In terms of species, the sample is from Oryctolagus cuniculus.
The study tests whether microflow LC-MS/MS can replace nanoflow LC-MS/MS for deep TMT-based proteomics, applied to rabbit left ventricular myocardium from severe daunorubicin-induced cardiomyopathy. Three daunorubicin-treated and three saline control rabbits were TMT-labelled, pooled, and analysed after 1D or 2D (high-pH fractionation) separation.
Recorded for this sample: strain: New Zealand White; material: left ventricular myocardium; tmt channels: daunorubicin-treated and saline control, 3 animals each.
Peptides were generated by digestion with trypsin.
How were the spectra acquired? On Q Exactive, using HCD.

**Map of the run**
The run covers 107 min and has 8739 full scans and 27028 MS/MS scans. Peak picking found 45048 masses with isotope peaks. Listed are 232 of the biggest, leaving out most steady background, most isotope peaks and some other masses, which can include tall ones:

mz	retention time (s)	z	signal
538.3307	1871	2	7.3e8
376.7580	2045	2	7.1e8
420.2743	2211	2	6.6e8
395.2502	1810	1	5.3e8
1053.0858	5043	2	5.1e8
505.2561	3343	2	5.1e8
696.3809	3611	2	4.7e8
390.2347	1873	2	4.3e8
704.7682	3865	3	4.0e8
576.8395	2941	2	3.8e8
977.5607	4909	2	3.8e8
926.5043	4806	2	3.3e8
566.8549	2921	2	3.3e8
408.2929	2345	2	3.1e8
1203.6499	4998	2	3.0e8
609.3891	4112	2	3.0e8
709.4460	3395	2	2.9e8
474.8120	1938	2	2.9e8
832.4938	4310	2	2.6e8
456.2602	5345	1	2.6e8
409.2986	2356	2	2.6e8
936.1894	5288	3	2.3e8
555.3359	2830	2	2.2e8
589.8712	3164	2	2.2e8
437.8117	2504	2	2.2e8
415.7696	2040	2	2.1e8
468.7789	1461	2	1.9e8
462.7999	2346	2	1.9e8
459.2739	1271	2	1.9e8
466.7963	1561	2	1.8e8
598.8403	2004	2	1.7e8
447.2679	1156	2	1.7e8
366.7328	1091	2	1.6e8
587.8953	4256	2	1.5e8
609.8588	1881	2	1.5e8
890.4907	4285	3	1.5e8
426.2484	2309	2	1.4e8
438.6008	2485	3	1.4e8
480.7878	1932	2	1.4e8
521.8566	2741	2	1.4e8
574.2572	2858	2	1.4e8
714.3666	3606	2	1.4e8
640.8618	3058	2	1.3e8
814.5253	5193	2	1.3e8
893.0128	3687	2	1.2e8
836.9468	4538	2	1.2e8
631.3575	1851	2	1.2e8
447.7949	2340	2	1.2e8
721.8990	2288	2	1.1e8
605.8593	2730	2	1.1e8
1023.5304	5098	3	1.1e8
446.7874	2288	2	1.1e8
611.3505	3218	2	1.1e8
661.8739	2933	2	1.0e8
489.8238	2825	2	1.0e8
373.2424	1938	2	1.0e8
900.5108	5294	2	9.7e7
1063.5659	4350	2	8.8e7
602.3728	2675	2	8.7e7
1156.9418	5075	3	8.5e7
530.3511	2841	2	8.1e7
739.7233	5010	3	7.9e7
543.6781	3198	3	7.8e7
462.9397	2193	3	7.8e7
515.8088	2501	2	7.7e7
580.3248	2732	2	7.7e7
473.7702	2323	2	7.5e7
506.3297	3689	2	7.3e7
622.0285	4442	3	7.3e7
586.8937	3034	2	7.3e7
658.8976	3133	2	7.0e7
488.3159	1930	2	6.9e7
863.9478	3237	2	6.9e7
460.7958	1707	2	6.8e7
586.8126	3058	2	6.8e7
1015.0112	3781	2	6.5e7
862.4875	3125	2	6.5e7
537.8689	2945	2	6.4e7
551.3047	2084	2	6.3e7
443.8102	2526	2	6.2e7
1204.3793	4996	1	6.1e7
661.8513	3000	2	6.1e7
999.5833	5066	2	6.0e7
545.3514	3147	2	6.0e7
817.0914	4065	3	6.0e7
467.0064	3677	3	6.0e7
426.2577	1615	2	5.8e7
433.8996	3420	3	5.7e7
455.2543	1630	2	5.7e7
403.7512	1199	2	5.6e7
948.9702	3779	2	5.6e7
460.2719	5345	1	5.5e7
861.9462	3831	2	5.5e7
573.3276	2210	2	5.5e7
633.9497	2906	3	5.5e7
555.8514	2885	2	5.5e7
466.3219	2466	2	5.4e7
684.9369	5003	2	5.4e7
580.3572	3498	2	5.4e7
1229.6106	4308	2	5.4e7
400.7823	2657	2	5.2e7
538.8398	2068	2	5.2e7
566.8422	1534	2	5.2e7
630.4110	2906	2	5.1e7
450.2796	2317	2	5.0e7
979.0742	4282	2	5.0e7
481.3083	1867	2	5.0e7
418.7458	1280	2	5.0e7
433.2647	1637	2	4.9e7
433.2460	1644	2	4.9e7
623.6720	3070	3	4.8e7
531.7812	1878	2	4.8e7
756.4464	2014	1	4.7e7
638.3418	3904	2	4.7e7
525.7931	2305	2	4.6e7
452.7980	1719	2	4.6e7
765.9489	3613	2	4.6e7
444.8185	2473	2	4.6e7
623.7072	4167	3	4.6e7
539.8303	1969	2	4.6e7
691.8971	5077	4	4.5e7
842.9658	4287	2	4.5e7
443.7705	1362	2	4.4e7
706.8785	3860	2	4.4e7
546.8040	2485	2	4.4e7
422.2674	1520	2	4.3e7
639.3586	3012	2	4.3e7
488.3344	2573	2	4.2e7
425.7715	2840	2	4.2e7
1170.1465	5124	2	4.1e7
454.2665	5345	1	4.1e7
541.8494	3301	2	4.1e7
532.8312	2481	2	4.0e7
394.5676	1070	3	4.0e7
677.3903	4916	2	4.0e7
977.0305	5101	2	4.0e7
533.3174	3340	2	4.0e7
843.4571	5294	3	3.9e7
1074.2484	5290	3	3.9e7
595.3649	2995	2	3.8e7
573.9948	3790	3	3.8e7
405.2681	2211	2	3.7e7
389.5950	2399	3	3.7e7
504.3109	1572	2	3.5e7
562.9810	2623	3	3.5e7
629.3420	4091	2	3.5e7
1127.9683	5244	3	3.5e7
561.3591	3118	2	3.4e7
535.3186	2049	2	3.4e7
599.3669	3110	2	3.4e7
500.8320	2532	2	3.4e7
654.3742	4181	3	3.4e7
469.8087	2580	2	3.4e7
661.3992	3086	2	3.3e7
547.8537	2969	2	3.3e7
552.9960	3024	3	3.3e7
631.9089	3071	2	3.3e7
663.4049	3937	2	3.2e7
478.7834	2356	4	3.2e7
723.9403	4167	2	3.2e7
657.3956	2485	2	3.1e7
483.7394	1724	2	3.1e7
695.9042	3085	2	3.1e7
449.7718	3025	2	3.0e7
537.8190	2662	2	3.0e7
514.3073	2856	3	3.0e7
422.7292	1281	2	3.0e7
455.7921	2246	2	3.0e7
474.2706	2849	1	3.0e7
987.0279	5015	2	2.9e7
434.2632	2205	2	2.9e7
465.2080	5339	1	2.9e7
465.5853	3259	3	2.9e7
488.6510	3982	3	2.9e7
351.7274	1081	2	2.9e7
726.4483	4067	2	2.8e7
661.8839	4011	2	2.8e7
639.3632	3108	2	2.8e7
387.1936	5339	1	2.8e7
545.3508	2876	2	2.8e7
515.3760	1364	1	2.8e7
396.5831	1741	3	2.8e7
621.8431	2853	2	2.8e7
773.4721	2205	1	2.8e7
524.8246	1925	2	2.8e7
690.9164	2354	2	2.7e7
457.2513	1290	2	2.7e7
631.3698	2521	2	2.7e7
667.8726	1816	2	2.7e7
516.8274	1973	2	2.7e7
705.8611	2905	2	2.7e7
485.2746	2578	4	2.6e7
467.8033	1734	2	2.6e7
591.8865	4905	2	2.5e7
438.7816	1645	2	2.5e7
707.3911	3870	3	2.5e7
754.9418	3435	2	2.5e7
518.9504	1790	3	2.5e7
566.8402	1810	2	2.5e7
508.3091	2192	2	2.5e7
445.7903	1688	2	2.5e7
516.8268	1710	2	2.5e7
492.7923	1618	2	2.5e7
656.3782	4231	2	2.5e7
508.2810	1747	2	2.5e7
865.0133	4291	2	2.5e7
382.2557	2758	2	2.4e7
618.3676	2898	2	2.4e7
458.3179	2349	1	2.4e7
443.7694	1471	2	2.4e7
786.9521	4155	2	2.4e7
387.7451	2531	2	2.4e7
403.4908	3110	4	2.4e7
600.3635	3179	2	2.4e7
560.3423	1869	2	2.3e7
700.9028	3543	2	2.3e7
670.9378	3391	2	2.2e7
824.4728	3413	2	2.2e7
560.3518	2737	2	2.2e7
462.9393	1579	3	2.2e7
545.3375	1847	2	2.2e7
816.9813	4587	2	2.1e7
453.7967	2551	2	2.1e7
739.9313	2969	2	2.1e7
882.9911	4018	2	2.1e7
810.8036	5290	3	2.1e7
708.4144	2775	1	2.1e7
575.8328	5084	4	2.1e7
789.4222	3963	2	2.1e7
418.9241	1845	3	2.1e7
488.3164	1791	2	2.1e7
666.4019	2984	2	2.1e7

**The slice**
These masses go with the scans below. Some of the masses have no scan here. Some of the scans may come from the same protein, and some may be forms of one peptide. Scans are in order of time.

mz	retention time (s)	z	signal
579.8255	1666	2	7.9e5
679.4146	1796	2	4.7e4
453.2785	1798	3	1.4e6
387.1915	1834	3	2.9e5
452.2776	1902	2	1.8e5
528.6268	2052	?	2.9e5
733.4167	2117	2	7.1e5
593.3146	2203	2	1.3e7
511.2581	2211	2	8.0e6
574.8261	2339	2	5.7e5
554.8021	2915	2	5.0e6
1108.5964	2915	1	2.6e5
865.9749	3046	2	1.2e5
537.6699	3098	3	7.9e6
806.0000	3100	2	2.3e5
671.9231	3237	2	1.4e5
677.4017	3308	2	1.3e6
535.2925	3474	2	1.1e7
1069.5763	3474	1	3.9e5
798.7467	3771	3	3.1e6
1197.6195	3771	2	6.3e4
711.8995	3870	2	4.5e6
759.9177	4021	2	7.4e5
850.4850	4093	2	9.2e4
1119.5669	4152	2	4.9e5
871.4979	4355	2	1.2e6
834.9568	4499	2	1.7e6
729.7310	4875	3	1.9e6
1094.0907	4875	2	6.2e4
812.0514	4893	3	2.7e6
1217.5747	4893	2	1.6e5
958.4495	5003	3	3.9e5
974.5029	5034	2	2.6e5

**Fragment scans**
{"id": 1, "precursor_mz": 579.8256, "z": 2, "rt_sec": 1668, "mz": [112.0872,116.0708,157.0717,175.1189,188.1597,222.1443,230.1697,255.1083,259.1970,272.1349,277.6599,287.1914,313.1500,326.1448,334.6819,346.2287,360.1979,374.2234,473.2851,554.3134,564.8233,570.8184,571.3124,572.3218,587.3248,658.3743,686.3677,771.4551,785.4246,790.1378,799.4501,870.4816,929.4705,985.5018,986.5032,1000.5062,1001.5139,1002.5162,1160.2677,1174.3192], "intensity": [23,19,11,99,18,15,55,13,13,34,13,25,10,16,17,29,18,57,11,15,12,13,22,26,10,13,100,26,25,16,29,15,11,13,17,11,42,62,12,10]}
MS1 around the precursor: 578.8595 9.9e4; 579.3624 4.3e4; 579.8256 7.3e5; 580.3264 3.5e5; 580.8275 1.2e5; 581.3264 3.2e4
Best match: (tmt)-GSPTNLANR
Confidence in the match: 0.99
Source protein: Basement membrane-specific heparan sulfate proteoglycan core protein (HSPG2, G1TN89)
Fragment annotation: 112.0872 (R-NH3 immonium), 175.1189 (y1), 230.1697 (cleaved tag), 259.1970 (a1), 272.1349 (y2-NH3), 287.1914 (b1), 313.1500 (internal-PTN), 346.2287 (a2), 360.1979 (y3), 374.2234 (b2), 473.2851 (y4), 554.3134 (b4-H2O), 570.8184 (precursor-H2O++), 571.3124 (precursor-NH3++), 572.3218 (b4), 587.3248 (y5), 658.3743 (a5), 686.3677 (b5), 771.4551 (a6), 785.4246 (y7), 799.4501 (b6), 870.4816 (b7)

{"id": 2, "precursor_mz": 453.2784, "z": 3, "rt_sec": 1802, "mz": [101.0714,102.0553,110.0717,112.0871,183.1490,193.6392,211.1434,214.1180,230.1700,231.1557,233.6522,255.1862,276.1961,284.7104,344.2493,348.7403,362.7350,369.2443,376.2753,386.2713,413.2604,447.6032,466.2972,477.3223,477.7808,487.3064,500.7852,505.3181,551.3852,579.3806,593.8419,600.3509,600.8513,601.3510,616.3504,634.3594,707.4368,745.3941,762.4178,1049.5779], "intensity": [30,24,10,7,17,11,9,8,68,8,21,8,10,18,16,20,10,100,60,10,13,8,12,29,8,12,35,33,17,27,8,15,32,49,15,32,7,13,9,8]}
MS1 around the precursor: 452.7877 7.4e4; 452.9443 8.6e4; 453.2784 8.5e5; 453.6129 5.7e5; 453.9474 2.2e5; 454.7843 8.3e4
Best match: (tmt)-RPLQEEK(tmt)
Confidence in the match: 0.95
Source protein: Cell surface glycoprotein MUC18 (MCAM, G1U146)
Fragment annotation: 101.0714 (Q immonium), 102.0553 (E immonium), 112.0871 (R-NH3 immonium), 193.6392 (b1++), 230.1700 (cleaved tag), 233.6522 (b2-NH3++), 362.7350 (b4++), 376.2753 (y1), 386.2713 (b1), 447.6032 (precursor-NH3+++), 466.2972 (b2-NH3), 477.7808 (y6-H2O++), 487.3064 (y2-H2O), 505.3181 (y2), 579.3806 (b3-NH3), 616.3504 (y3-H2O), 634.3594 (y3), 707.4368 (b4-NH3), 745.3941 (y4-NH3), 762.4178 (y4)

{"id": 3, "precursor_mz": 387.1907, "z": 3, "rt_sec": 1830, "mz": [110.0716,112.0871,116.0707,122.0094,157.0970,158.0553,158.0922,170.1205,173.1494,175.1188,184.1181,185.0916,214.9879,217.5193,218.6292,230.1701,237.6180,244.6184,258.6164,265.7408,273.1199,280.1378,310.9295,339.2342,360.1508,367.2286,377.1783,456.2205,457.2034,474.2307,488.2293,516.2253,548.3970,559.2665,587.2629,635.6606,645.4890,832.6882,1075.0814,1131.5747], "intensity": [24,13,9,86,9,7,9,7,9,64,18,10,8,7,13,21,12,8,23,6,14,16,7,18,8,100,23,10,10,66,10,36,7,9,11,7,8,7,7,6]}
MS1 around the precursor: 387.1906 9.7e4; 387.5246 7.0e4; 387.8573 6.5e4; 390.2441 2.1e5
Best match: (tmt)-HC(mmts)AVPSDR
Confidence in the match: 0.99
Source protein: Basement membrane-specific heparan sulfate proteoglycan core protein (HSPG2, G1TN89)
Fragment annotation: 110.0716 (H immonium), 112.0871 (R-NH3 immonium), 157.0970 (internal-PS-CO), 158.0922 (y1-NH3), 175.1188 (y1), 184.1181 (b1++), 185.0916 (internal-PS), 230.1701 (cleaved tag), 237.6180 (y4++), 258.6164 (b2++), 273.1199 (y2-NH3), 339.2342 (a1), 360.1508 (y3-NH3), 367.2286 (b1), 377.1783 (y3), 456.2205 (y4-H2O), 457.2034 (y4-NH3), 474.2307 (y4), 488.2293 (a2), 516.2253 (b2), 559.2665 (a3), 587.2629 (b3)

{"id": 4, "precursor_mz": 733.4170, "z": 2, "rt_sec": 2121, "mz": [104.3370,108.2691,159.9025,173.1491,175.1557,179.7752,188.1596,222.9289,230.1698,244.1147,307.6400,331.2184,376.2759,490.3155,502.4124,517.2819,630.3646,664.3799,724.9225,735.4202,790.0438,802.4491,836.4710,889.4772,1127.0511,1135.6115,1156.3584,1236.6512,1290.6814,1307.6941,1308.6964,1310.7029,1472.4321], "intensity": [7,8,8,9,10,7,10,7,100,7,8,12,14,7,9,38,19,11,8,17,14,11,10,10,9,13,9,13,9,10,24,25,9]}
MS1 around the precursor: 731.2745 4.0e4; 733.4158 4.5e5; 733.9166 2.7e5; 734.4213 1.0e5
Best match: (tmt)-TGEITASSNK(tmt)
Confidence in the match: 0.99
Source protein: Nuclear protein localization protein 4 homolog (NPLOC4, A0A5F9C616)
Fragment annotation: 230.1698 (cleaved tag), 331.2184 (b1), 376.2759 (y1), 490.3155 (y2), 517.2819 (b3), 630.3646 (b4), 664.3799 (y4), 735.4202 (y5), 802.4491 (b6), 836.4710 (y6), 889.4772 (b7), 1135.6115 (y9)

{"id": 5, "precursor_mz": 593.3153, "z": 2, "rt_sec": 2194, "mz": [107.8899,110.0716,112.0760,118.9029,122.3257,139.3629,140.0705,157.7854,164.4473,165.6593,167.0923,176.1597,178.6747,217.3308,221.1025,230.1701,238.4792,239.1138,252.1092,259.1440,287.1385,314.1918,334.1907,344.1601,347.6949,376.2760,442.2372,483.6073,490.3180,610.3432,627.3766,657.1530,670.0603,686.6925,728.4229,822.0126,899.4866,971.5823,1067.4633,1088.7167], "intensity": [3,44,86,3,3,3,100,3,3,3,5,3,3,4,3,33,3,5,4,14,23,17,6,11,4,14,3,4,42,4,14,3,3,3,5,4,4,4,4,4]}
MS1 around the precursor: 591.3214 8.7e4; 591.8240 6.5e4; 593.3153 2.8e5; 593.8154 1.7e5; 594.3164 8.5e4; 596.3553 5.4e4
Best match: (ac)-PFGNTHNK(tmt)
Confidence in the match: 0.99
Source protein: Creatine kinase M-type (CKM, P00563)
Fragment annotation: 110.0716 (H immonium), 112.0760 (a1), 140.0705 (b1), 221.1025 (internal-TH-H2O), 230.1701 (cleaved tag), 239.1138 (internal-TH), 252.1092 (internal-HN), 259.1440 (a2), 287.1385 (b2), 344.1601 (b3), 376.2760 (y1), 490.3180 (y2), 627.3766 (y3), 728.4229 (y4), 899.4866 (y6)

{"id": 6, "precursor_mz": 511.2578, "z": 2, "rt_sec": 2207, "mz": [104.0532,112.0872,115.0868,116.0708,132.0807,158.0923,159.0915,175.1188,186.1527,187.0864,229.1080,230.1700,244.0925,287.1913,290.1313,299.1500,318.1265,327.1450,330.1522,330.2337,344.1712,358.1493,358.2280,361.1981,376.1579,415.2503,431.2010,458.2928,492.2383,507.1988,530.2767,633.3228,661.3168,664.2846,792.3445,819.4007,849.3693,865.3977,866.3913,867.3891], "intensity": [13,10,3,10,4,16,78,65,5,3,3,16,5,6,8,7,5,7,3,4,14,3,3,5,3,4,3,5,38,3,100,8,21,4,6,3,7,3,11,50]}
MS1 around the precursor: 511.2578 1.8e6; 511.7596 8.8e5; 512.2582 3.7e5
Best match: (tmt)-GAGDMWR
Confidence in the match: 0.99
Source protein: Serum amyloid A-2 protein (SAA2, P22000)
Fragment annotation: 104.0532 (M immonium), 112.0872 (R-NH3 immonium), 158.0923 (y1-NH3), 159.0915 (W immonium), 175.1188 (y1), 230.1700 (cleaved tag), 244.0925 (internal-AGD), 287.1913 (b1), 290.1313 (internal-MW-CO), 318.1265 (internal-MW), 330.2337 (a2), 344.1712 (y2-NH3), 358.2280 (b2), 361.1981 (y2), 415.2503 (b3), 492.2383 (y3), 530.2767 (b4), 633.3228 (a5), 661.3168 (b5), 664.2846 (y5)

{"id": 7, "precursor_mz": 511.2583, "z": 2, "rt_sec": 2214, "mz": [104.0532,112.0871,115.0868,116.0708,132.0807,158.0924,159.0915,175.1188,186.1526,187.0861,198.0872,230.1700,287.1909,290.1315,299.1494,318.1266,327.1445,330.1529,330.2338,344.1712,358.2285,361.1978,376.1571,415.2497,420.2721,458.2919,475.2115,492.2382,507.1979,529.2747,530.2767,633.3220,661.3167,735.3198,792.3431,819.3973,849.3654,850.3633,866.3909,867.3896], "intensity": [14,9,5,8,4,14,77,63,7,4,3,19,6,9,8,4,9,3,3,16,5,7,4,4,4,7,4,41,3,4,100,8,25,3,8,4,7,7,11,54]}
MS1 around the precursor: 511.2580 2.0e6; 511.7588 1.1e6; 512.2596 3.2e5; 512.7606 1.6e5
The same precursor as scan 6 and at about the same time. Recurring here: that scan's b1, b2, b3, b4, b5, y1, y2 and y3.
Best match: (tmt)-GAGDMWR
Confidence in the match: 0.99
Source protein: Serum amyloid A-2 protein (SAA2, P22000)
Fragment annotation: 104.0532 (M immonium), 112.0871 (R-NH3 immonium), 158.0924 (y1-NH3), 159.0915 (W immonium), 175.1188 (y1), 230.1700 (cleaved tag), 287.1909 (b1), 290.1315 (internal-MW-CO), 318.1266 (internal-MW), 330.2338 (a2), 344.1712 (y2-NH3), 358.2285 (b2), 361.1978 (y2), 415.2497 (b3), 475.2115 (y3-NH3), 492.2382 (y3), 530.2767 (b4), 633.3220 (a5), 661.3167 (b5), 735.3198 (y6)

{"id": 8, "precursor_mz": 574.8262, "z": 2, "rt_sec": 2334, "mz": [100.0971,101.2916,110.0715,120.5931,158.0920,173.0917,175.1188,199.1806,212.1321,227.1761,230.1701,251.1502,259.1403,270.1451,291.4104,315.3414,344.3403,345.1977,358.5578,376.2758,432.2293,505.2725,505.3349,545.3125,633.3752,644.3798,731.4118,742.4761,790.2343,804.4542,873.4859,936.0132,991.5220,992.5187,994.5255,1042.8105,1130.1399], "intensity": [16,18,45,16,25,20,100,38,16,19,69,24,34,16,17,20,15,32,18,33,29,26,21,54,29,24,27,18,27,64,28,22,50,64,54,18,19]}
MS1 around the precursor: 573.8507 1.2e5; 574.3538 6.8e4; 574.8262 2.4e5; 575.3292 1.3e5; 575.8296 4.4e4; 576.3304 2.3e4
Best match: (tmt)-DSLVSAATR
Confidence in the match: 0.95
Source protein: Huntingtin-interacting protein 1 (HIP1, A0A5F9C7A3)
Fragment annotation: 158.0920 (y1-NH3), 175.1188 (y1), 230.1701 (cleaved tag), 259.1403 (y2-NH3), 345.1977 (b1), 432.2293 (b2), 505.2725 (y5), 545.3125 (b3), 644.3798 (b4), 731.4118 (b5), 804.4542 (y8), 873.4859 (b7)

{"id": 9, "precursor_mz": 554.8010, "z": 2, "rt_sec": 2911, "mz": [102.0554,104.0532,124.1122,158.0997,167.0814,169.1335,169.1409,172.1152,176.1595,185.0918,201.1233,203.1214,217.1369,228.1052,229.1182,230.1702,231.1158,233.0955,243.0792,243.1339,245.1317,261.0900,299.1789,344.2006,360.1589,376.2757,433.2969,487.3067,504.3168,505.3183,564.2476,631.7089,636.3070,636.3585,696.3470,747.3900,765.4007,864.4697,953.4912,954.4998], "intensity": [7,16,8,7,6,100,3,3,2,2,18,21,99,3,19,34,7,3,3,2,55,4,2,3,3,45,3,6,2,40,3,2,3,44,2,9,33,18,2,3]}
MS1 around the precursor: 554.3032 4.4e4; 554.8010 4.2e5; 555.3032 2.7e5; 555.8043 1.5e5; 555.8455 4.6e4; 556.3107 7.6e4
Best match: LMVEMEK(tmt)
Confidence in the match: 0.99
Source protein: Creatine kinase M-type (CKM, P00563)
Fragment annotation: 102.0554 (E immonium), 104.0532 (M immonium), 201.1233 (internal-VE-CO), 203.1214 (internal-MV-CO), 217.1369 (a2), 229.1182 (internal-VE), 230.1702 (cleaved tag), 231.1158 (internal-MV), 233.0955 (internal-EM-CO), 243.0792 (internal-EM-H2O), 245.1317 (b2), 261.0900 (internal-EM), 344.2006 (b3), 360.1589 (internal-MVE), 376.2757 (y1), 487.3067 (y2-H2O), 505.3183 (y2), 636.3585 (y3), 747.3900 (y4-H2O), 765.4007 (y4), 864.4697 (y5)

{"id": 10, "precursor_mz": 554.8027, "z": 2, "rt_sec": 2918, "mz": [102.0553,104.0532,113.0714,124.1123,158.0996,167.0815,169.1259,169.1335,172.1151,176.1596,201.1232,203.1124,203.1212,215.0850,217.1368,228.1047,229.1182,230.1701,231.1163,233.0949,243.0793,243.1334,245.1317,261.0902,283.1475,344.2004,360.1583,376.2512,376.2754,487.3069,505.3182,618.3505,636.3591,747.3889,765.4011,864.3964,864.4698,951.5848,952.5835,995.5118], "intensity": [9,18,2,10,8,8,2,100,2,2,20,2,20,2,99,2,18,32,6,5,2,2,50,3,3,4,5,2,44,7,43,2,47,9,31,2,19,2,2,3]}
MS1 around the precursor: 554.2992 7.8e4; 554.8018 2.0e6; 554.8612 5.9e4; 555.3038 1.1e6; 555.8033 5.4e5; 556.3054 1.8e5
The same precursor as scan 9 and at about the same time. Shared peaks include that scan's b2, b3, y1, y2, y3, y4 and y5.
Best match: LMVEMEK(tmt)
Confidence in the match: 0.99
Source protein: Creatine kinase M-type (CKM, P00563)
Fragment annotation: 102.0553 (E immonium), 104.0532 (M immonium), 201.1232 (internal-VE-CO), 203.1212 (internal-MV-CO), 217.1368 (a2), 229.1182 (internal-VE), 230.1701 (cleaved tag), 231.1163 (internal-MV), 233.0949 (internal-EM-CO), 243.0793 (internal-EM-H2O), 245.1317 (b2), 261.0902 (internal-EM), 344.2004 (b3), 360.1583 (internal-MVE), 376.2754 (y1), 487.3069 (y2-H2O), 505.3182 (y2), 618.3505 (y3-H2O), 636.3591 (y3), 747.3889 (y4-H2O), 765.4011 (y4), 864.4698 (y5), 995.5118 (y6)

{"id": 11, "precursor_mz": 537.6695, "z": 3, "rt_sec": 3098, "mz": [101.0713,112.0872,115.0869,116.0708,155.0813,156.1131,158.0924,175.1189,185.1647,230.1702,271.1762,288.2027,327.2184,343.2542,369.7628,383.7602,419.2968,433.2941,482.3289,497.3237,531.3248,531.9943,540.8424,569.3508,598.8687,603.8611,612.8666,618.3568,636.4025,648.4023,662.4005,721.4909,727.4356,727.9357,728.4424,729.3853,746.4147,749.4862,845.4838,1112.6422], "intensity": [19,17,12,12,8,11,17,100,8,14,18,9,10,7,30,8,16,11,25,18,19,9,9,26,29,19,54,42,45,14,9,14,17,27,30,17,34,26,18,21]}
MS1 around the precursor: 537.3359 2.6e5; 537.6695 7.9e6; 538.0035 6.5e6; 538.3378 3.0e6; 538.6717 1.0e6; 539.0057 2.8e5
Best match: (tmt)-LRPGIVQSGSVIR
Confidence in the match: 0.99
Source protein: Basement membrane-specific heparan sulfate proteoglycan core protein (HSPG2, G1TN89)
Fragment annotation: 101.0713 (Q immonium), 112.0872 (R-NH3 immonium), 155.0813 (internal-PG), 158.0924 (y1-NH3), 175.1189 (y1), 230.1702 (cleaved tag), 271.1762 (y2-NH3), 288.2027 (y2), 327.2184 (b4++), 343.2542 (b1), 383.7602 (b5++), 433.2941 (b6++), 482.3289 (b2-NH3), 497.3237 (b7++), 531.3248 (y5), 531.9943 (precursor-NH3+++), 540.8424 (b8++), 569.3508 (b9++), 603.8611 (b10-H2O++), 612.8666 (b10++), 618.3568 (y6), 636.4025 (b4-NH3), 662.4005 (b11++), 729.3853 (y7-NH3), 746.4147 (y7), 749.4862 (b5-NH3), 845.4838 (y8), 1112.6422 (y11)

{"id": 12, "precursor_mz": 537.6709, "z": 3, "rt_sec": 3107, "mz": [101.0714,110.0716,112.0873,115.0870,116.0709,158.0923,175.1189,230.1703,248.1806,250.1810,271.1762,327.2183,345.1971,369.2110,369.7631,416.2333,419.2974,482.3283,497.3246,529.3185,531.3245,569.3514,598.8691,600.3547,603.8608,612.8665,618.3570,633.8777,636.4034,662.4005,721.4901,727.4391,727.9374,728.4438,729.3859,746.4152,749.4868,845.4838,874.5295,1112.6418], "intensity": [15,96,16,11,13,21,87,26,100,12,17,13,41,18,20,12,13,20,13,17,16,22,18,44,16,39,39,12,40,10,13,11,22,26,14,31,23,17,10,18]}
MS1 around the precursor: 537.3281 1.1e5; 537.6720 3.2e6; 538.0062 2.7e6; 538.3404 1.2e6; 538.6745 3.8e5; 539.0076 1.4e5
Same precursor as scan 11 and at about the same time. Shared peaks include that scan's b10++, b11++, y1, y5, y6, y7, y8 and y11.
Best match: (tmt)-LRPGIVQSGSVIR
Confidence in the match: 0.99
Source protein: Basement membrane-specific heparan sulfate proteoglycan core protein (HSPG2, G1TN89)
Fragment annotation: 101.0714 (Q immonium), 112.0873 (R-NH3 immonium), 158.0923 (y1-NH3), 175.1189 (y1), 230.1703 (cleaved tag), 250.1810 (b2++), 271.1762 (y2-NH3), 327.2183 (b4++), 482.3283 (b2-NH3), 497.3246 (b7++), 531.3245 (y5), 569.3514 (b9++), 603.8608 (b10-H2O++), 612.8665 (b10++), 618.3570 (y6), 636.4034 (b4-NH3), 662.4005 (b11++), 729.3859 (y7-NH3), 746.4152 (y7), 749.4868 (b5-NH3), 845.4838 (y8), 1112.6418 (y11)

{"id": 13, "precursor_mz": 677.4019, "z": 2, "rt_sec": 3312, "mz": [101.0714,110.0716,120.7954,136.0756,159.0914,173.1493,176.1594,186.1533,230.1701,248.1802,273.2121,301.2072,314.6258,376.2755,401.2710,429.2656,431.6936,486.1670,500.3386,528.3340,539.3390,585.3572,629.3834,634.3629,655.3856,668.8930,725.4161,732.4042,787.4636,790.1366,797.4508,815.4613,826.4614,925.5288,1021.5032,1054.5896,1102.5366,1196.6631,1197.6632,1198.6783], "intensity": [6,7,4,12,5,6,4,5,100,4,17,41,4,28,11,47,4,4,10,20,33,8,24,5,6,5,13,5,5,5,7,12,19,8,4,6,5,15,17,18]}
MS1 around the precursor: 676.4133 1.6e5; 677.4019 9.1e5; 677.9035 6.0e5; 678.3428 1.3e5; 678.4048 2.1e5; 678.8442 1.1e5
Best match: (tmt)-AQVTWYK(tmt)
Confidence in the match: 0.99
Source protein: Basement membrane-specific heparan sulfate proteoglycan core protein (HSPG2, G1TN89)
Fragment annotation: 101.0714 (Q immonium), 136.0756 (Y immonium), 159.0914 (W immonium), 230.1701 (cleaved tag), 273.2121 (a1), 301.2072 (b1), 376.2755 (y1), 401.2710 (a2), 429.2656 (b2), 500.3386 (a3), 528.3340 (b3), 539.3390 (y2), 629.3834 (b4), 668.8930 (precursor-NH3++), 725.4161 (y3), 787.4636 (a5), 797.4508 (b5-H2O), 815.4613 (b5), 826.4614 (y4), 925.5288 (y5)

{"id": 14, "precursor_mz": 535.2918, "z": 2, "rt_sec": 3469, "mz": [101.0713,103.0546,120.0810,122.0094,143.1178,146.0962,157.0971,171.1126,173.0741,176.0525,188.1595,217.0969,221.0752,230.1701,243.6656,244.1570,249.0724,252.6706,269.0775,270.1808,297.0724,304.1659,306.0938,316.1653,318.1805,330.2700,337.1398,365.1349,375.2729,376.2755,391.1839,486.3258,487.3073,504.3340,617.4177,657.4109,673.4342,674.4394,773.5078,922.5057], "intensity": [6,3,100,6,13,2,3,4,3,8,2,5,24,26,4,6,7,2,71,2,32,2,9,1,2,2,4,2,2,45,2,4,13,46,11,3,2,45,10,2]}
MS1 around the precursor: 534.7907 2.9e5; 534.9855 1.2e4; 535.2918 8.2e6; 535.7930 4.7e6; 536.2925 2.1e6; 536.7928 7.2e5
Best match: FC(mmts)VGLQK(tmt)
Confidence in the match: 0.99
Source protein: Creatine kinase M-type (CKM, P00563)
Fragment annotation: 101.0713 (Q immonium), 120.0810 (F immonium), 143.1178 (internal-GL-CO), 157.0971 (internal-VG), 171.1126 (internal-GL), 230.1701 (cleaved tag), 249.0724 (internal-C(mmts)V), 269.0775 (a2), 270.1808 (internal-VGL), 297.0724 (b2), 306.0938 (internal-C(mmts)VG), 376.2755 (y1), 486.3258 (y2-H2O), 487.3073 (y2-NH3), 504.3340 (y2), 617.4177 (y3), 657.4109 (y4-NH3), 674.4394 (y4), 773.5078 (y5), 922.5057 (y6)

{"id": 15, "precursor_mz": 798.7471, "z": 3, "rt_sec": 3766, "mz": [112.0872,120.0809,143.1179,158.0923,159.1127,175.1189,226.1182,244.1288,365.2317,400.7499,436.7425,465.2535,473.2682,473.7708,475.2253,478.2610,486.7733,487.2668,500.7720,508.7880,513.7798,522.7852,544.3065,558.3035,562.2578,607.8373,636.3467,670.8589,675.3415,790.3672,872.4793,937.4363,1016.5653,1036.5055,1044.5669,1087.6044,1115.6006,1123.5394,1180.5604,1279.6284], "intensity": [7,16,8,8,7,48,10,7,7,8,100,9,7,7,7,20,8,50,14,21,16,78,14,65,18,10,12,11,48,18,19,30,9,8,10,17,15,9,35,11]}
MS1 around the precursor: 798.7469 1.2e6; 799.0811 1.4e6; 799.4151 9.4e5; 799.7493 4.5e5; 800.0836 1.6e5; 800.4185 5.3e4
Best match: (tmt)-RGTGGVDTAAVGSVFDISNADR
Confidence in the match: 0.99
Source protein: Creatine kinase M-type (CKM, P00563)
Fragment annotation: 112.0872 (R-NH3 immonium), 120.0809 (F immonium), 158.0923 (y1-NH3), 175.1189 (y1), 226.1182 (internal-TAA-H2O), 244.1288 (internal-TAA), 436.7425 (b7++), 475.2253 (y4), 478.2610 (b8-H2O++), 487.2668 (b8++), 513.7798 (b9-H2O++), 522.7852 (b9++), 558.3035 (b10++), 562.2578 (y5), 607.8373 (b11++), 636.3467 (b12++), 670.8589 (b13-H2O++), 675.3415 (y6), 790.3672 (y7), 872.4793 (b7), 937.4363 (y8), 1016.5653 (a9), 1036.5055 (y9), 1044.5669 (b9), 1087.6044 (a10), 1115.6006 (b10), 1123.5394 (y10), 1180.5604 (y11), 1279.6284 (y12)

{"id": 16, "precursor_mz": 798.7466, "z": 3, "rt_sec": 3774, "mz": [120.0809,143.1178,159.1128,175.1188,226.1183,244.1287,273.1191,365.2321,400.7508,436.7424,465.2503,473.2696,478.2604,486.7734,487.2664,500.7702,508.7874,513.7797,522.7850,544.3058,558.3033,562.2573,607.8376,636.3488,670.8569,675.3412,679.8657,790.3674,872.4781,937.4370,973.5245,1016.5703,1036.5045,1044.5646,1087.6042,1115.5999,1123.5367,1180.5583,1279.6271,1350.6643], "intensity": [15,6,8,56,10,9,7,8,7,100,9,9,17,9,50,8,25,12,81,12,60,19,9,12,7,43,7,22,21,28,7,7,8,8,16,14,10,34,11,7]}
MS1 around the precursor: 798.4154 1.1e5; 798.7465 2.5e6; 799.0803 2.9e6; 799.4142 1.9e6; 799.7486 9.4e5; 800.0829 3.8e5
The same precursor as scan 15 and at about the same time. The peaks in common include that scan's y5, y6, y7, y8, y9, y10, y11 and y12.
Best match: (tmt)-RGTGGVDTAAVGSVFDISNADR
Confidence in the match: 0.99
Source protein: Creatine kinase M-type (CKM, P00563)
Fragment annotation: 120.0809 (F immonium), 175.1188 (y1), 226.1183 (internal-TAA-H2O), 244.1287 (internal-TAA), 273.1191 (y2-NH3), 436.7424 (b7++), 478.2604 (b8-H2O++), 487.2664 (b8++), 513.7797 (b9-H2O++), 522.7850 (b9++), 558.3033 (b10++), 562.2573 (y5), 607.8376 (b11++), 636.3488 (b12++), 670.8569 (b13-H2O++), 675.3412 (y6), 679.8657 (b13++), 790.3674 (y7), 872.4781 (b7), 937.4370 (y8), 973.5245 (b8), 1016.5703 (a9), 1036.5045 (y9), 1044.5646 (b9), 1087.6042 (a10), 1115.5999 (b10), 1123.5367 (y10), 1180.5583 (y11), 1279.6271 (y12), 1350.6643 (y13)

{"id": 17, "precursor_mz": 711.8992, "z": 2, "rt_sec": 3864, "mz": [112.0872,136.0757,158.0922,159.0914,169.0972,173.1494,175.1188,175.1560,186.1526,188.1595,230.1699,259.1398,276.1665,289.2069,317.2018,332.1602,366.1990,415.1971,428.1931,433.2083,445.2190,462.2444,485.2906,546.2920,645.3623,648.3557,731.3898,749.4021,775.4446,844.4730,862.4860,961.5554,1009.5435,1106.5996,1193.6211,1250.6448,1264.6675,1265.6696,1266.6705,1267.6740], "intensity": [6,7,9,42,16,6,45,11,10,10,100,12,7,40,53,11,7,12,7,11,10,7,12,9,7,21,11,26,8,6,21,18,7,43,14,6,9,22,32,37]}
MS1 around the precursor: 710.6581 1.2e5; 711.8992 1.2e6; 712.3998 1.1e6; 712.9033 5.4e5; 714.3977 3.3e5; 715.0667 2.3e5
Best match: (tmt)-SPAYTLVWTR
Confidence in the match: 0.99
Source protein: Basement membrane-specific heparan sulfate proteoglycan core protein (HSPG2, G1TN89)
Fragment annotation: 112.0872 (R-NH3 immonium), 136.0757 (Y immonium), 158.0922 (y1-NH3), 159.0914 (W immonium), 169.0972 (internal-PA), 175.1188 (y1), 230.1699 (cleaved tag), 259.1398 (y2-NH3), 276.1665 (y2), 289.2069 (a1), 317.2018 (b1), 332.1602 (internal-PAY), 433.2083 (internal-PAYT), 445.2190 (y3-NH3), 462.2444 (y3), 485.2906 (b3), 546.2920 (internal-PAYTL), 645.3623 (internal-PAYTLV), 648.3557 (b4), 731.3898 (b5-H2O), 749.4021 (b5), 775.4446 (y6), 844.4730 (b6-H2O), 862.4860 (b6), 961.5554 (b7), 1009.5435 (y8), 1106.5996 (y9)

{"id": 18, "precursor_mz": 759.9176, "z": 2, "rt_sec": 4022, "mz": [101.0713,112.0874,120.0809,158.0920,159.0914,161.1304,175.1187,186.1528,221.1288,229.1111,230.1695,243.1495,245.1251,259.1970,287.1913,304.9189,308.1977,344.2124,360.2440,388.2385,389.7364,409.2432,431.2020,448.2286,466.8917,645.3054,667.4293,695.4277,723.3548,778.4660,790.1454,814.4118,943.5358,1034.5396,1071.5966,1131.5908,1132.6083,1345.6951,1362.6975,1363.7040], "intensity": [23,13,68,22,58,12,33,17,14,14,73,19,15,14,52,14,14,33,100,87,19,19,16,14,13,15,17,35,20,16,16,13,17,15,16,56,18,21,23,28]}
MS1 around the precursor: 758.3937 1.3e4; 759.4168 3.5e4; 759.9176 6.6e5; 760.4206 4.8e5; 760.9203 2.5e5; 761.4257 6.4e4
Best match: (tmt)-GTPPLTFQWSR
Confidence in the match: 0.99
Source protein: Basement membrane-specific heparan sulfate proteoglycan core protein (HSPG2, G1TN89)
Fragment annotation: 101.0713 (Q immonium), 112.0874 (R-NH3 immonium), 120.0809 (F immonium), 158.0920 (y1-NH3), 159.0914 (W immonium), 175.1187 (y1), 230.1695 (cleaved tag), 245.1251 (y2-NH3), 259.1970 (a1), 287.1913 (b1), 308.1977 (internal-PPL), 360.2440 (a2), 388.2385 (b2), 409.2432 (internal-TPPL), 431.2020 (y3-NH3), 448.2286 (y3), 667.4293 (a5), 695.4277 (b5), 723.3548 (y5), 778.4660 (b6-H2O), 943.5358 (b7), 1034.5396 (y8), 1071.5966 (b8), 1131.5908 (y9)

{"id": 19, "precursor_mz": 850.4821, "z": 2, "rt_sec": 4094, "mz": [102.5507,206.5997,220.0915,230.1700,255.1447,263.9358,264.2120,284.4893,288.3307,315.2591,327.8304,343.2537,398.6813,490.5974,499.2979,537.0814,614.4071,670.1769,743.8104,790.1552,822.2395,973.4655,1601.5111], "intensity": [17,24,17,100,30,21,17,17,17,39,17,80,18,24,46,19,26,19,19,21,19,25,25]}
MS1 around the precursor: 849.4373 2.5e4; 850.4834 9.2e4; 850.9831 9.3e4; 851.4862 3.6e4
Best match: (tmt)-IISALSGGSADLGGPR
Confidence in the match: 0.90
Source protein: NBAS subunit of NRZ tethering complex (NBAS, G1T9J3)
Fragment annotation: 230.1700 (cleaved tag), 255.1447 (y2-NH3), 315.2591 (a1), 343.2537 (b1), 499.2979 (y5), 614.4071 (b4), 973.4655 (y11)

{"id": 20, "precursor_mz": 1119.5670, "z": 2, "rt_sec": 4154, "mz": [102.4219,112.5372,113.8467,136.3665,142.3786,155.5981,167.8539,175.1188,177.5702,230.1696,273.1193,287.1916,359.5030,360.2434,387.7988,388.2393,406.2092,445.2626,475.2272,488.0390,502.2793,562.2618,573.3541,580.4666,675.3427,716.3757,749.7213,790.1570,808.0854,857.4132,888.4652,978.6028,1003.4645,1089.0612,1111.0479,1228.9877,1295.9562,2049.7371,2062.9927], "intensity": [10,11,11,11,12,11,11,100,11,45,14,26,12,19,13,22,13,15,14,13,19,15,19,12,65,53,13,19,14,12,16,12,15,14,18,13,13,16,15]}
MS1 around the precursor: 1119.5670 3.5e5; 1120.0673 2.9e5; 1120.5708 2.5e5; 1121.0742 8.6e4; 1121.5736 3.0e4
Against scan 16, the neutral mass is about 156.10 Da lighter. Recurring here: scan 16's y1, y5 and y6. Moved by the same mass: that scan's b7 to 716.3757 (b6 here), b9 to 888.4652 (b8 here).
Best match: (tmt)-GTGGVDTAAVGSVFDISNADR
Confidence in the match: 0.99
Source protein: Creatine kinase M-type (CKM, P00563)
Fragment annotation: 175.1188 (y1), 230.1696 (cleaved tag), 273.1193 (y2-NH3), 287.1916 (b1), 360.2434 (a2), 388.2393 (b2), 445.2626 (b3), 475.2272 (y4), 502.2793 (b4), 562.2618 (y5), 675.3427 (y6), 716.3757 (b6), 888.4652 (b8), 1111.0479 (precursor-NH3++)

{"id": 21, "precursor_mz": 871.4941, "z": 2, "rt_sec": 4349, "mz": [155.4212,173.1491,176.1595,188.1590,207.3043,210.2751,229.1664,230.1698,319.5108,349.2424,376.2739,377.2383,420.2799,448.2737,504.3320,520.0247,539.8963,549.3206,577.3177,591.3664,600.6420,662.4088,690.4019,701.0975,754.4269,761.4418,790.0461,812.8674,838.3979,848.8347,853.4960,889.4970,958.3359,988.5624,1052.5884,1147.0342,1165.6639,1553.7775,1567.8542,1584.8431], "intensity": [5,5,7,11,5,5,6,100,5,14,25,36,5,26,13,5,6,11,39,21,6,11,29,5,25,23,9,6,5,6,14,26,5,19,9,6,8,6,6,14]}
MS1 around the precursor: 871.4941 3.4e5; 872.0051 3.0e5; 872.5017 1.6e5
Best match: (tmt)-FAELAQVYSQK(tmt)
Confidence in the match: 0.90
Source protein: Omega-amidase NIT2 (NIT2, G1TXN1)
Fragment annotation: 230.1698 (cleaved tag), 349.2424 (a1), 376.2739 (y1), 377.2383 (b1), 420.2799 (a2), 448.2737 (b2), 504.3320 (y2), 549.3206 (a3), 577.3177 (b3), 591.3664 (y3), 662.4088 (a4), 690.4019 (b4), 754.4269 (y4), 761.4418 (b5), 853.4960 (y5), 889.4970 (b6), 988.5624 (b7), 1052.5884 (y7), 1165.6639 (y8)

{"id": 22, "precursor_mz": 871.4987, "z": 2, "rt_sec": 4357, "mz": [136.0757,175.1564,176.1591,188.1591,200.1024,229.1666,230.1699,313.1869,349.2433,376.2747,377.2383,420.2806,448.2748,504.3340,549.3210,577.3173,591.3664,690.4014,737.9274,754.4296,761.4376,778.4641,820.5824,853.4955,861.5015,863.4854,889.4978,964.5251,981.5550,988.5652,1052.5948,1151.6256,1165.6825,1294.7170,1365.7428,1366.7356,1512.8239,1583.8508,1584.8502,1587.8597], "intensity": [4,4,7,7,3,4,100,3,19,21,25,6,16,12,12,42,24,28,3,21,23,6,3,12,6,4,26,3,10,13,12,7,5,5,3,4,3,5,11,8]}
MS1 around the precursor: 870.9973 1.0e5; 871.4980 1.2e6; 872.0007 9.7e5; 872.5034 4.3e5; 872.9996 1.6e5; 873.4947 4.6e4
Same precursor as scan 21 and at about the same time. Shared peaks include that scan's b7, y1, y2, y3, y4, y5, y7 and y8.
Best match: (tmt)-FAELAQVYSQK(tmt)
Confidence in the match: 0.99
Source protein: Omega-amidase NIT2 (NIT2, G1TXN1)
Fragment annotation: 136.0757 (Y immonium), 200.1024 (internal-AQ), 230.1699 (cleaved tag), 313.1869 (internal-LAQ), 349.2433 (a1), 376.2747 (y1), 377.2383 (b1), 420.2806 (a2), 448.2748 (b2), 504.3340 (y2), 549.3210 (a3), 577.3173 (b3), 591.3664 (y3), 690.4014 (b4), 754.4296 (y4), 761.4376 (b5), 853.4955 (y5), 861.5015 (a6), 889.4978 (b6), 964.5251 (y6-NH3), 981.5550 (y6), 988.5652 (b7), 1052.5948 (y7), 1151.6256 (b8), 1165.6825 (y8), 1294.7170 (y9)

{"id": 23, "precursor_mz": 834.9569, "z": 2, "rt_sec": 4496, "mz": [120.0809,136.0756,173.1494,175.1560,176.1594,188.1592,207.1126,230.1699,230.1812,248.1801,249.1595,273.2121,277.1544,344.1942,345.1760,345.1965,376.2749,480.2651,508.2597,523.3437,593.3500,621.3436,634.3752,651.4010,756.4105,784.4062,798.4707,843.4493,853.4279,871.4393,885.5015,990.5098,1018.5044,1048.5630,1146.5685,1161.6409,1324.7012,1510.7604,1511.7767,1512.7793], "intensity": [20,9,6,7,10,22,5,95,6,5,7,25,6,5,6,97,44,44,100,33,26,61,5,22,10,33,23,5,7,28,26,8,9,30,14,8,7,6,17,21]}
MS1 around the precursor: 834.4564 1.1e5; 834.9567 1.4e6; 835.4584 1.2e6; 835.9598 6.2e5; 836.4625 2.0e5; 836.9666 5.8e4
Best match: (tmt)-DYIYSFQFK(tmt)
Confidence in the match: 0.99
Source protein: NAD(P)(+)--arginine ADP-ribosyltransferase (ART3, A0A5F9C2N4)
Fragment annotation: 120.0809 (F immonium), 136.0756 (Y immonium), 230.1699 (cleaved tag), 249.1595 (internal-YI-CO), 277.1544 (internal-YI), 345.1965 (b1), 376.2749 (y1), 480.2651 (a2), 508.2597 (b2), 523.3437 (y2), 593.3500 (a3), 621.3436 (b3), 634.3752 (y3-NH3), 651.4010 (y3), 756.4105 (a4), 784.4062 (b4), 798.4707 (y4), 843.4493 (a5), 853.4279 (b5-H2O), 871.4393 (b5), 885.5015 (y5), 990.5098 (a6), 1018.5044 (b6), 1048.5630 (y6), 1146.5685 (b7), 1161.6409 (y7), 1324.7012 (y8)

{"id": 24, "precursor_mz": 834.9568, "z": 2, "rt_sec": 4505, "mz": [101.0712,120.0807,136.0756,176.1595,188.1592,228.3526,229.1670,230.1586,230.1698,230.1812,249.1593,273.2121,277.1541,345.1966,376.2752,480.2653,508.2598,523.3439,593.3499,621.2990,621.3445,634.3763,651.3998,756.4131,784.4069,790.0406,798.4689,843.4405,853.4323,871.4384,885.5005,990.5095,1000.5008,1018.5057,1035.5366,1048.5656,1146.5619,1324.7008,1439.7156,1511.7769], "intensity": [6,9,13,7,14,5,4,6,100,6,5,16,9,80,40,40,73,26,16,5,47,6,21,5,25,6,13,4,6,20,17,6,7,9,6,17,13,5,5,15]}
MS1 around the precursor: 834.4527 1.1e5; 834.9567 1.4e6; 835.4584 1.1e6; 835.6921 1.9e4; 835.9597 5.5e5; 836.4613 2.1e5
Same precursor as scan 23 and at about the same time. Recurring here: scan 23's b7, y1, y2, y3, y4, y5, y6 and y8.
Best match: (tmt)-DYIYSFQFK(tmt)
Confidence in the match: 0.99
Source protein: NAD(P)(+)--arginine ADP-ribosyltransferase (ART3, A0A5F9C2N4)
Fragment annotation: 101.0712 (Q immonium), 120.0807 (F immonium), 136.0756 (Y immonium), 230.1698 (cleaved tag), 249.1593 (internal-YI-CO), 277.1541 (internal-YI), 345.1966 (b1), 376.2752 (y1), 480.2653 (a2), 508.2598 (b2), 523.3439 (y2), 593.3499 (a3), 621.3445 (b3), 634.3763 (y3-NH3), 651.3998 (y3), 756.4131 (a4), 784.4069 (b4), 798.4689 (y4), 843.4405 (a5), 853.4323 (b5-H2O), 871.4384 (b5), 885.5005 (y5), 990.5095 (a6), 1000.5008 (b6-H2O), 1018.5057 (b6), 1048.5656 (y6), 1146.5619 (b7), 1324.7008 (y8)

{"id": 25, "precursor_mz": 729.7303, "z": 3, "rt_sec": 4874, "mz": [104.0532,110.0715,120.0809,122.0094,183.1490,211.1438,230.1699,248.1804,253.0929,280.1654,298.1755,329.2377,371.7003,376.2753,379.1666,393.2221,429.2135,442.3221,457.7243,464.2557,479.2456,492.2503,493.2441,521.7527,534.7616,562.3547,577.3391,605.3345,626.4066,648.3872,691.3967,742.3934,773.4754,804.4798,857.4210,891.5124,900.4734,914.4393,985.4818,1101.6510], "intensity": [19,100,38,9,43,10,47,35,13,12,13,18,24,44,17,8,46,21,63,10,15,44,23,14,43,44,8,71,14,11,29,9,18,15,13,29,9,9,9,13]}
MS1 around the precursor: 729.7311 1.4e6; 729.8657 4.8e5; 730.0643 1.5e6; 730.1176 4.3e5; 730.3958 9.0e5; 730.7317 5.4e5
Best match: (tmt)-C(mmts)LIHDGATPISLEWK(tmt)
Confidence in the match: 0.99
Source protein: Basement membrane-specific heparan sulfate proteoglycan core protein (HSPG2, G1TN89)
Fragment annotation: 110.0715 (H immonium), 183.1490 (internal-PI-CO), 211.1438 (internal-PI), 230.1699 (cleaved tag), 253.0929 (internal-HD), 280.1654 (internal-PIS-H2O), 298.1755 (internal-PIS), 371.7003 (b4++), 376.2753 (y1), 379.1666 (b1), 429.2135 (b5++), 457.7243 (b6++), 464.2557 (a2), 492.2503 (b2), 493.2441 (b7++), 534.7616 (b8-H2O++), 562.3547 (y2), 577.3391 (a3), 605.3345 (b3), 691.3967 (y3), 742.3934 (b4), 804.4798 (y4), 857.4210 (b5), 891.5124 (y5), 914.4393 (b6), 985.4818 (b7), 1101.6510 (y7)

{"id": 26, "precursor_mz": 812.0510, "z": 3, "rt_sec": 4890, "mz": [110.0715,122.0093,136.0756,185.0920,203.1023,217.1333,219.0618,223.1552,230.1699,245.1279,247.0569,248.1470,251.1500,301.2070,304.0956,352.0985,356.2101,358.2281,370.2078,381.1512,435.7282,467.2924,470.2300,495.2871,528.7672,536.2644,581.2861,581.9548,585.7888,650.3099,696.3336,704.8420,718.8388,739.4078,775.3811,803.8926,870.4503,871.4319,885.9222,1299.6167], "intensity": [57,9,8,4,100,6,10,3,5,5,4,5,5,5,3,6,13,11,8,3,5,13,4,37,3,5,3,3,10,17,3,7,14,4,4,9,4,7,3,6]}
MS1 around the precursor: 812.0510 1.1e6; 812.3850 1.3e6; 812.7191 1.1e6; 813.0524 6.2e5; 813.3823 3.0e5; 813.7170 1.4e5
Best match: (tmt)-AGHPFMWNEHLGYVLTC(mmts)PS
Confidence in the match: 0.99
Source protein: Creatine kinase M-type (CKM, P00563)
Fragment annotation: 110.0715 (H immonium), 136.0756 (Y immonium), 185.0920 (y2-H2O), 203.1023 (y2), 217.1333 (internal-PF-CO), 219.0618 (internal-C(mmts)P-CO), 223.1552 (internal-HL-CO), 230.1699 (cleaved tag), 245.1279 (internal-PF), 247.0569 (internal-C(mmts)P), 248.1470 (b3++), 251.1500 (internal-HL), 301.2070 (b1), 352.0985 (y3), 358.2281 (b2), 370.2078 (b5++), 381.1512 (internal-NEH), 435.7282 (b6++), 467.2924 (a3), 495.2871 (b3), 528.7672 (b7++), 585.7888 (b8++), 650.3099 (b9++), 718.8388 (b10++), 739.4078 (b5), 775.3811 (b11++), 803.8926 (b12++), 870.4503 (b6), 1299.6167 (b9)

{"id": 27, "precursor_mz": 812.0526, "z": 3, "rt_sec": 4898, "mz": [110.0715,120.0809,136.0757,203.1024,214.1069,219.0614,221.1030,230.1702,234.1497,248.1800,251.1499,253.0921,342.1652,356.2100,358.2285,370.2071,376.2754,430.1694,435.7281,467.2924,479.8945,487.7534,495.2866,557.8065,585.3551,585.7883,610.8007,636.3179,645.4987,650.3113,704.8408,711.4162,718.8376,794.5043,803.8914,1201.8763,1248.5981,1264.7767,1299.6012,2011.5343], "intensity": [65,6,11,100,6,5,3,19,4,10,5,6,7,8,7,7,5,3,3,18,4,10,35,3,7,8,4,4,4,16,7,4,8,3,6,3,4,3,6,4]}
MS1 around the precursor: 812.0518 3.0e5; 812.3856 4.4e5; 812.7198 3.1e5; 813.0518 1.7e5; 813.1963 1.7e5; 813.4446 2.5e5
Same precursor as scan 26 and at about the same time. Shared peaks include scan 26's b5++, b6++, b8++, b9, b9++, b10++, b12++ and y2.
Best match: (tmt)-AGHPFMWNEHLGYVLTC(mmts)PS
Confidence in the match: 0.99
Source protein: Creatine kinase M-type (CKM, P00563)
Fragment annotation: 110.0715 (H immonium), 120.0809 (F immonium), 136.0757 (Y immonium), 203.1024 (y2), 230.1702 (cleaved tag), 251.1499 (internal-HL), 358.2285 (b2), 370.2071 (b5++), 430.1694 (internal-WNE), 435.7281 (b6++), 467.2924 (a3), 495.2866 (b3), 585.7883 (b8++), 650.3113 (b9++), 718.8376 (b10++), 803.8914 (b12++), 1299.6012 (b9)

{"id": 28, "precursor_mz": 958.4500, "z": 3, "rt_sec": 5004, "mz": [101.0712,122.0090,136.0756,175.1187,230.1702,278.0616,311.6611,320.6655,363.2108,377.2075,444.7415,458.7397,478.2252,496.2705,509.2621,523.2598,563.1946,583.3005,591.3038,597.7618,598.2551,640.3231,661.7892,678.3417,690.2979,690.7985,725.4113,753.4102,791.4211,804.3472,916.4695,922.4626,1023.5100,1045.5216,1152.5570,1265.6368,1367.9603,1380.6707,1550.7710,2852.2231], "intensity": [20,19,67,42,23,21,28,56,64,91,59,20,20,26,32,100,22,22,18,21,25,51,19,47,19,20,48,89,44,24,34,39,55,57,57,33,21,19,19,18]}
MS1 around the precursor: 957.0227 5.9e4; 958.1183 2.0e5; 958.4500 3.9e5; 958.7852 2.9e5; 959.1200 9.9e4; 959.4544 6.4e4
Best match: (tmt)-EHSGLYEC(mmts)QGLDLETMISLSSER selected as M+1
Confidence in the match: 0.99
Source protein: Cell surface glycoprotein MUC18 (MCAM, G1U146)
Fragment annotation: 101.0712 (Q immonium), 136.0756 (Y immonium), 175.1187 (y1), 230.1702 (cleaved tag), 278.0616 (internal-C(mmts)Q), 311.6611 (b4-H2O++), 320.6655 (b4++), 377.2075 (b5++), 458.7397 (b6++), 478.2252 (y4), 496.2705 (b2), 523.2598 (b7++), 583.3005 (b3), 591.3038 (y5), 597.7618 (b8++), 640.3231 (b4), 661.7892 (b9++), 678.3417 (y6), 690.2979 (b10++), 690.7985 (b10++ 13C), 725.4113 (a5), 753.4102 (b5), 791.4211 (y7), 804.3472 (b12++), 916.4695 (b6), 922.4626 (y8), 1023.5100 (y9), 1045.5216 (b7), 1152.5570 (y10), 1265.6368 (y11), 1380.6707 (y12), 1550.7710 (y14)

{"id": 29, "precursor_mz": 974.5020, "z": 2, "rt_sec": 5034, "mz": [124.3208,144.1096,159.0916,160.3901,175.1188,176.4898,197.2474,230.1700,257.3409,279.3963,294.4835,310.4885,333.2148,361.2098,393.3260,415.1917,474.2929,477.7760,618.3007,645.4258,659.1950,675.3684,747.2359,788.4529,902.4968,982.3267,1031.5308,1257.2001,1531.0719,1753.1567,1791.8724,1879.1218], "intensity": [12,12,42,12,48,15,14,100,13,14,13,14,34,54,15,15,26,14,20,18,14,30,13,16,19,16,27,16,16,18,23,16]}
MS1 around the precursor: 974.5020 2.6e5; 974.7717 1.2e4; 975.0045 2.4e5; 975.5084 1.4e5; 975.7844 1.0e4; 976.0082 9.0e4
Best match: (tmt)-MLSNLNEWLWQER
Confidence in the match: 0.98
Source protein: Ceramide synthase 4 (CERS4, A0A5F9DHR1)
Fragment annotation: 159.0916 (W immonium), 175.1188 (y1), 230.1700 (cleaved tag), 333.2148 (a1), 361.2098 (b1), 415.1917 (y3-NH3), 474.2929 (b2), 618.3007 (y4), 675.3684 (b4), 788.4529 (b5), 902.4968 (b6), 1031.5308 (b7)

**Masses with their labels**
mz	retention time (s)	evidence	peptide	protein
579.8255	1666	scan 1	(tmt)-GSPTNLANR	HSPG2
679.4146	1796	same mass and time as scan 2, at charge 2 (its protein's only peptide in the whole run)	(tmt)-RPLQEEK(tmt)	MCAM (rests on one peptide)
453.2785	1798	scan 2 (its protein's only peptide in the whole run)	(tmt)-RPLQEEK(tmt)	MCAM (rests on one peptide)
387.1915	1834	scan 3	(tmt)-HC(mmts)AVPSDR	HSPG2
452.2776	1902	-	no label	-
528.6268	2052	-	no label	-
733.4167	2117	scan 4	(tmt)-TGEITASSNK(tmt)	NPLOC4
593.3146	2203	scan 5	(ac)-PFGNTHNK(tmt)	CKM
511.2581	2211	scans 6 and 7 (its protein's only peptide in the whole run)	(tmt)-GAGDMWR	SAA2 (rests on one peptide)
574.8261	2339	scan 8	(tmt)-DSLVSAATR	HIP1
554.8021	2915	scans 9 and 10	LMVEMEK(tmt)	CKM
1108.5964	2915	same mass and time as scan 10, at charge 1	LMVEMEK(tmt)	CKM
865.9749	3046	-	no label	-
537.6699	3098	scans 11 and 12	(tmt)-LRPGIVQSGSVIR	HSPG2
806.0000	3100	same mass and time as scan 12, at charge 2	(tmt)-LRPGIVQSGSVIR	HSPG2
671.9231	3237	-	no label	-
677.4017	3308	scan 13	(tmt)-AQVTWYK(tmt)	HSPG2
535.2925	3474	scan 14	FC(mmts)VGLQK(tmt)	CKM
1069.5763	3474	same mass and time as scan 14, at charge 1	FC(mmts)VGLQK(tmt)	CKM
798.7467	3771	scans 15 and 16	(tmt)-RGTGGVDTAAVGSVFDISNADR	CKM
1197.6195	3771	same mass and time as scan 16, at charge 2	(tmt)-RGTGGVDTAAVGSVFDISNADR	CKM
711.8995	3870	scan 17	(tmt)-SPAYTLVWTR	HSPG2
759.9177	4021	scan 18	(tmt)-GTPPLTFQWSR	HSPG2
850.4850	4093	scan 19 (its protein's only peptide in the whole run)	(tmt)-IISALSGGSADLGGPR	NBAS (rests on one peptide)
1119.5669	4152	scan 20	(tmt)-GTGGVDTAAVGSVFDISNADR	CKM
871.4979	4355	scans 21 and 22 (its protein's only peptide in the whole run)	(tmt)-FAELAQVYSQK(tmt)	NIT2 (rests on one peptide)
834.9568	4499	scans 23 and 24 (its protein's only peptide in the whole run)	(tmt)-DYIYSFQFK(tmt)	ART3 (rests on one peptide)
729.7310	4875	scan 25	(tmt)-C(mmts)LIHDGATPISLEWK(tmt)	HSPG2
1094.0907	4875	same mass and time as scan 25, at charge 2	(tmt)-C(mmts)LIHDGATPISLEWK(tmt)	HSPG2
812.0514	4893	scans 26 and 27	(tmt)-AGHPFMWNEHLGYVLTC(mmts)PS	CKM
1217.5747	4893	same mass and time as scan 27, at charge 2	(tmt)-AGHPFMWNEHLGYVLTC(mmts)PS	CKM
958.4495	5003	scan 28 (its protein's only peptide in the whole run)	(tmt)-EHSGLYEC(mmts)QGLDLETMISLSSER selected as M+1	MCAM (rests on one peptide)
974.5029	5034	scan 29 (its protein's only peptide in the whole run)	(tmt)-MLSNLNEWLWQER	CERS4 (rests on one peptide)

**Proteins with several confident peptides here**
- Scans 1, 3, 11, 12, 13, 17, 18 and 25: 7 peptides of Basement membrane-specific heparan sulfate proteoglycan core protein (HSPG2, G1TN89). These scans cover residues 1792-1801, 2254-2260, 2881-2895, 3161-3171, 3257-3264, 3347-3359 and 3529-3537 of its 4207 residues.
- Scans 2 and 28: 2 peptides of Cell surface glycoprotein MUC18 (MCAM, G1U146). These scans cover residues 110-116 and 244-266 of its 578 residues.
- Scans 5, 9, 10, 14, 15, 16, 20, 26 and 27: 6 peptides of Creatine kinase M-type (CKM, P00563). These scans cover residues 2-9, 253-259, 267-285, 320-341 and 359-365 of its 381 residues.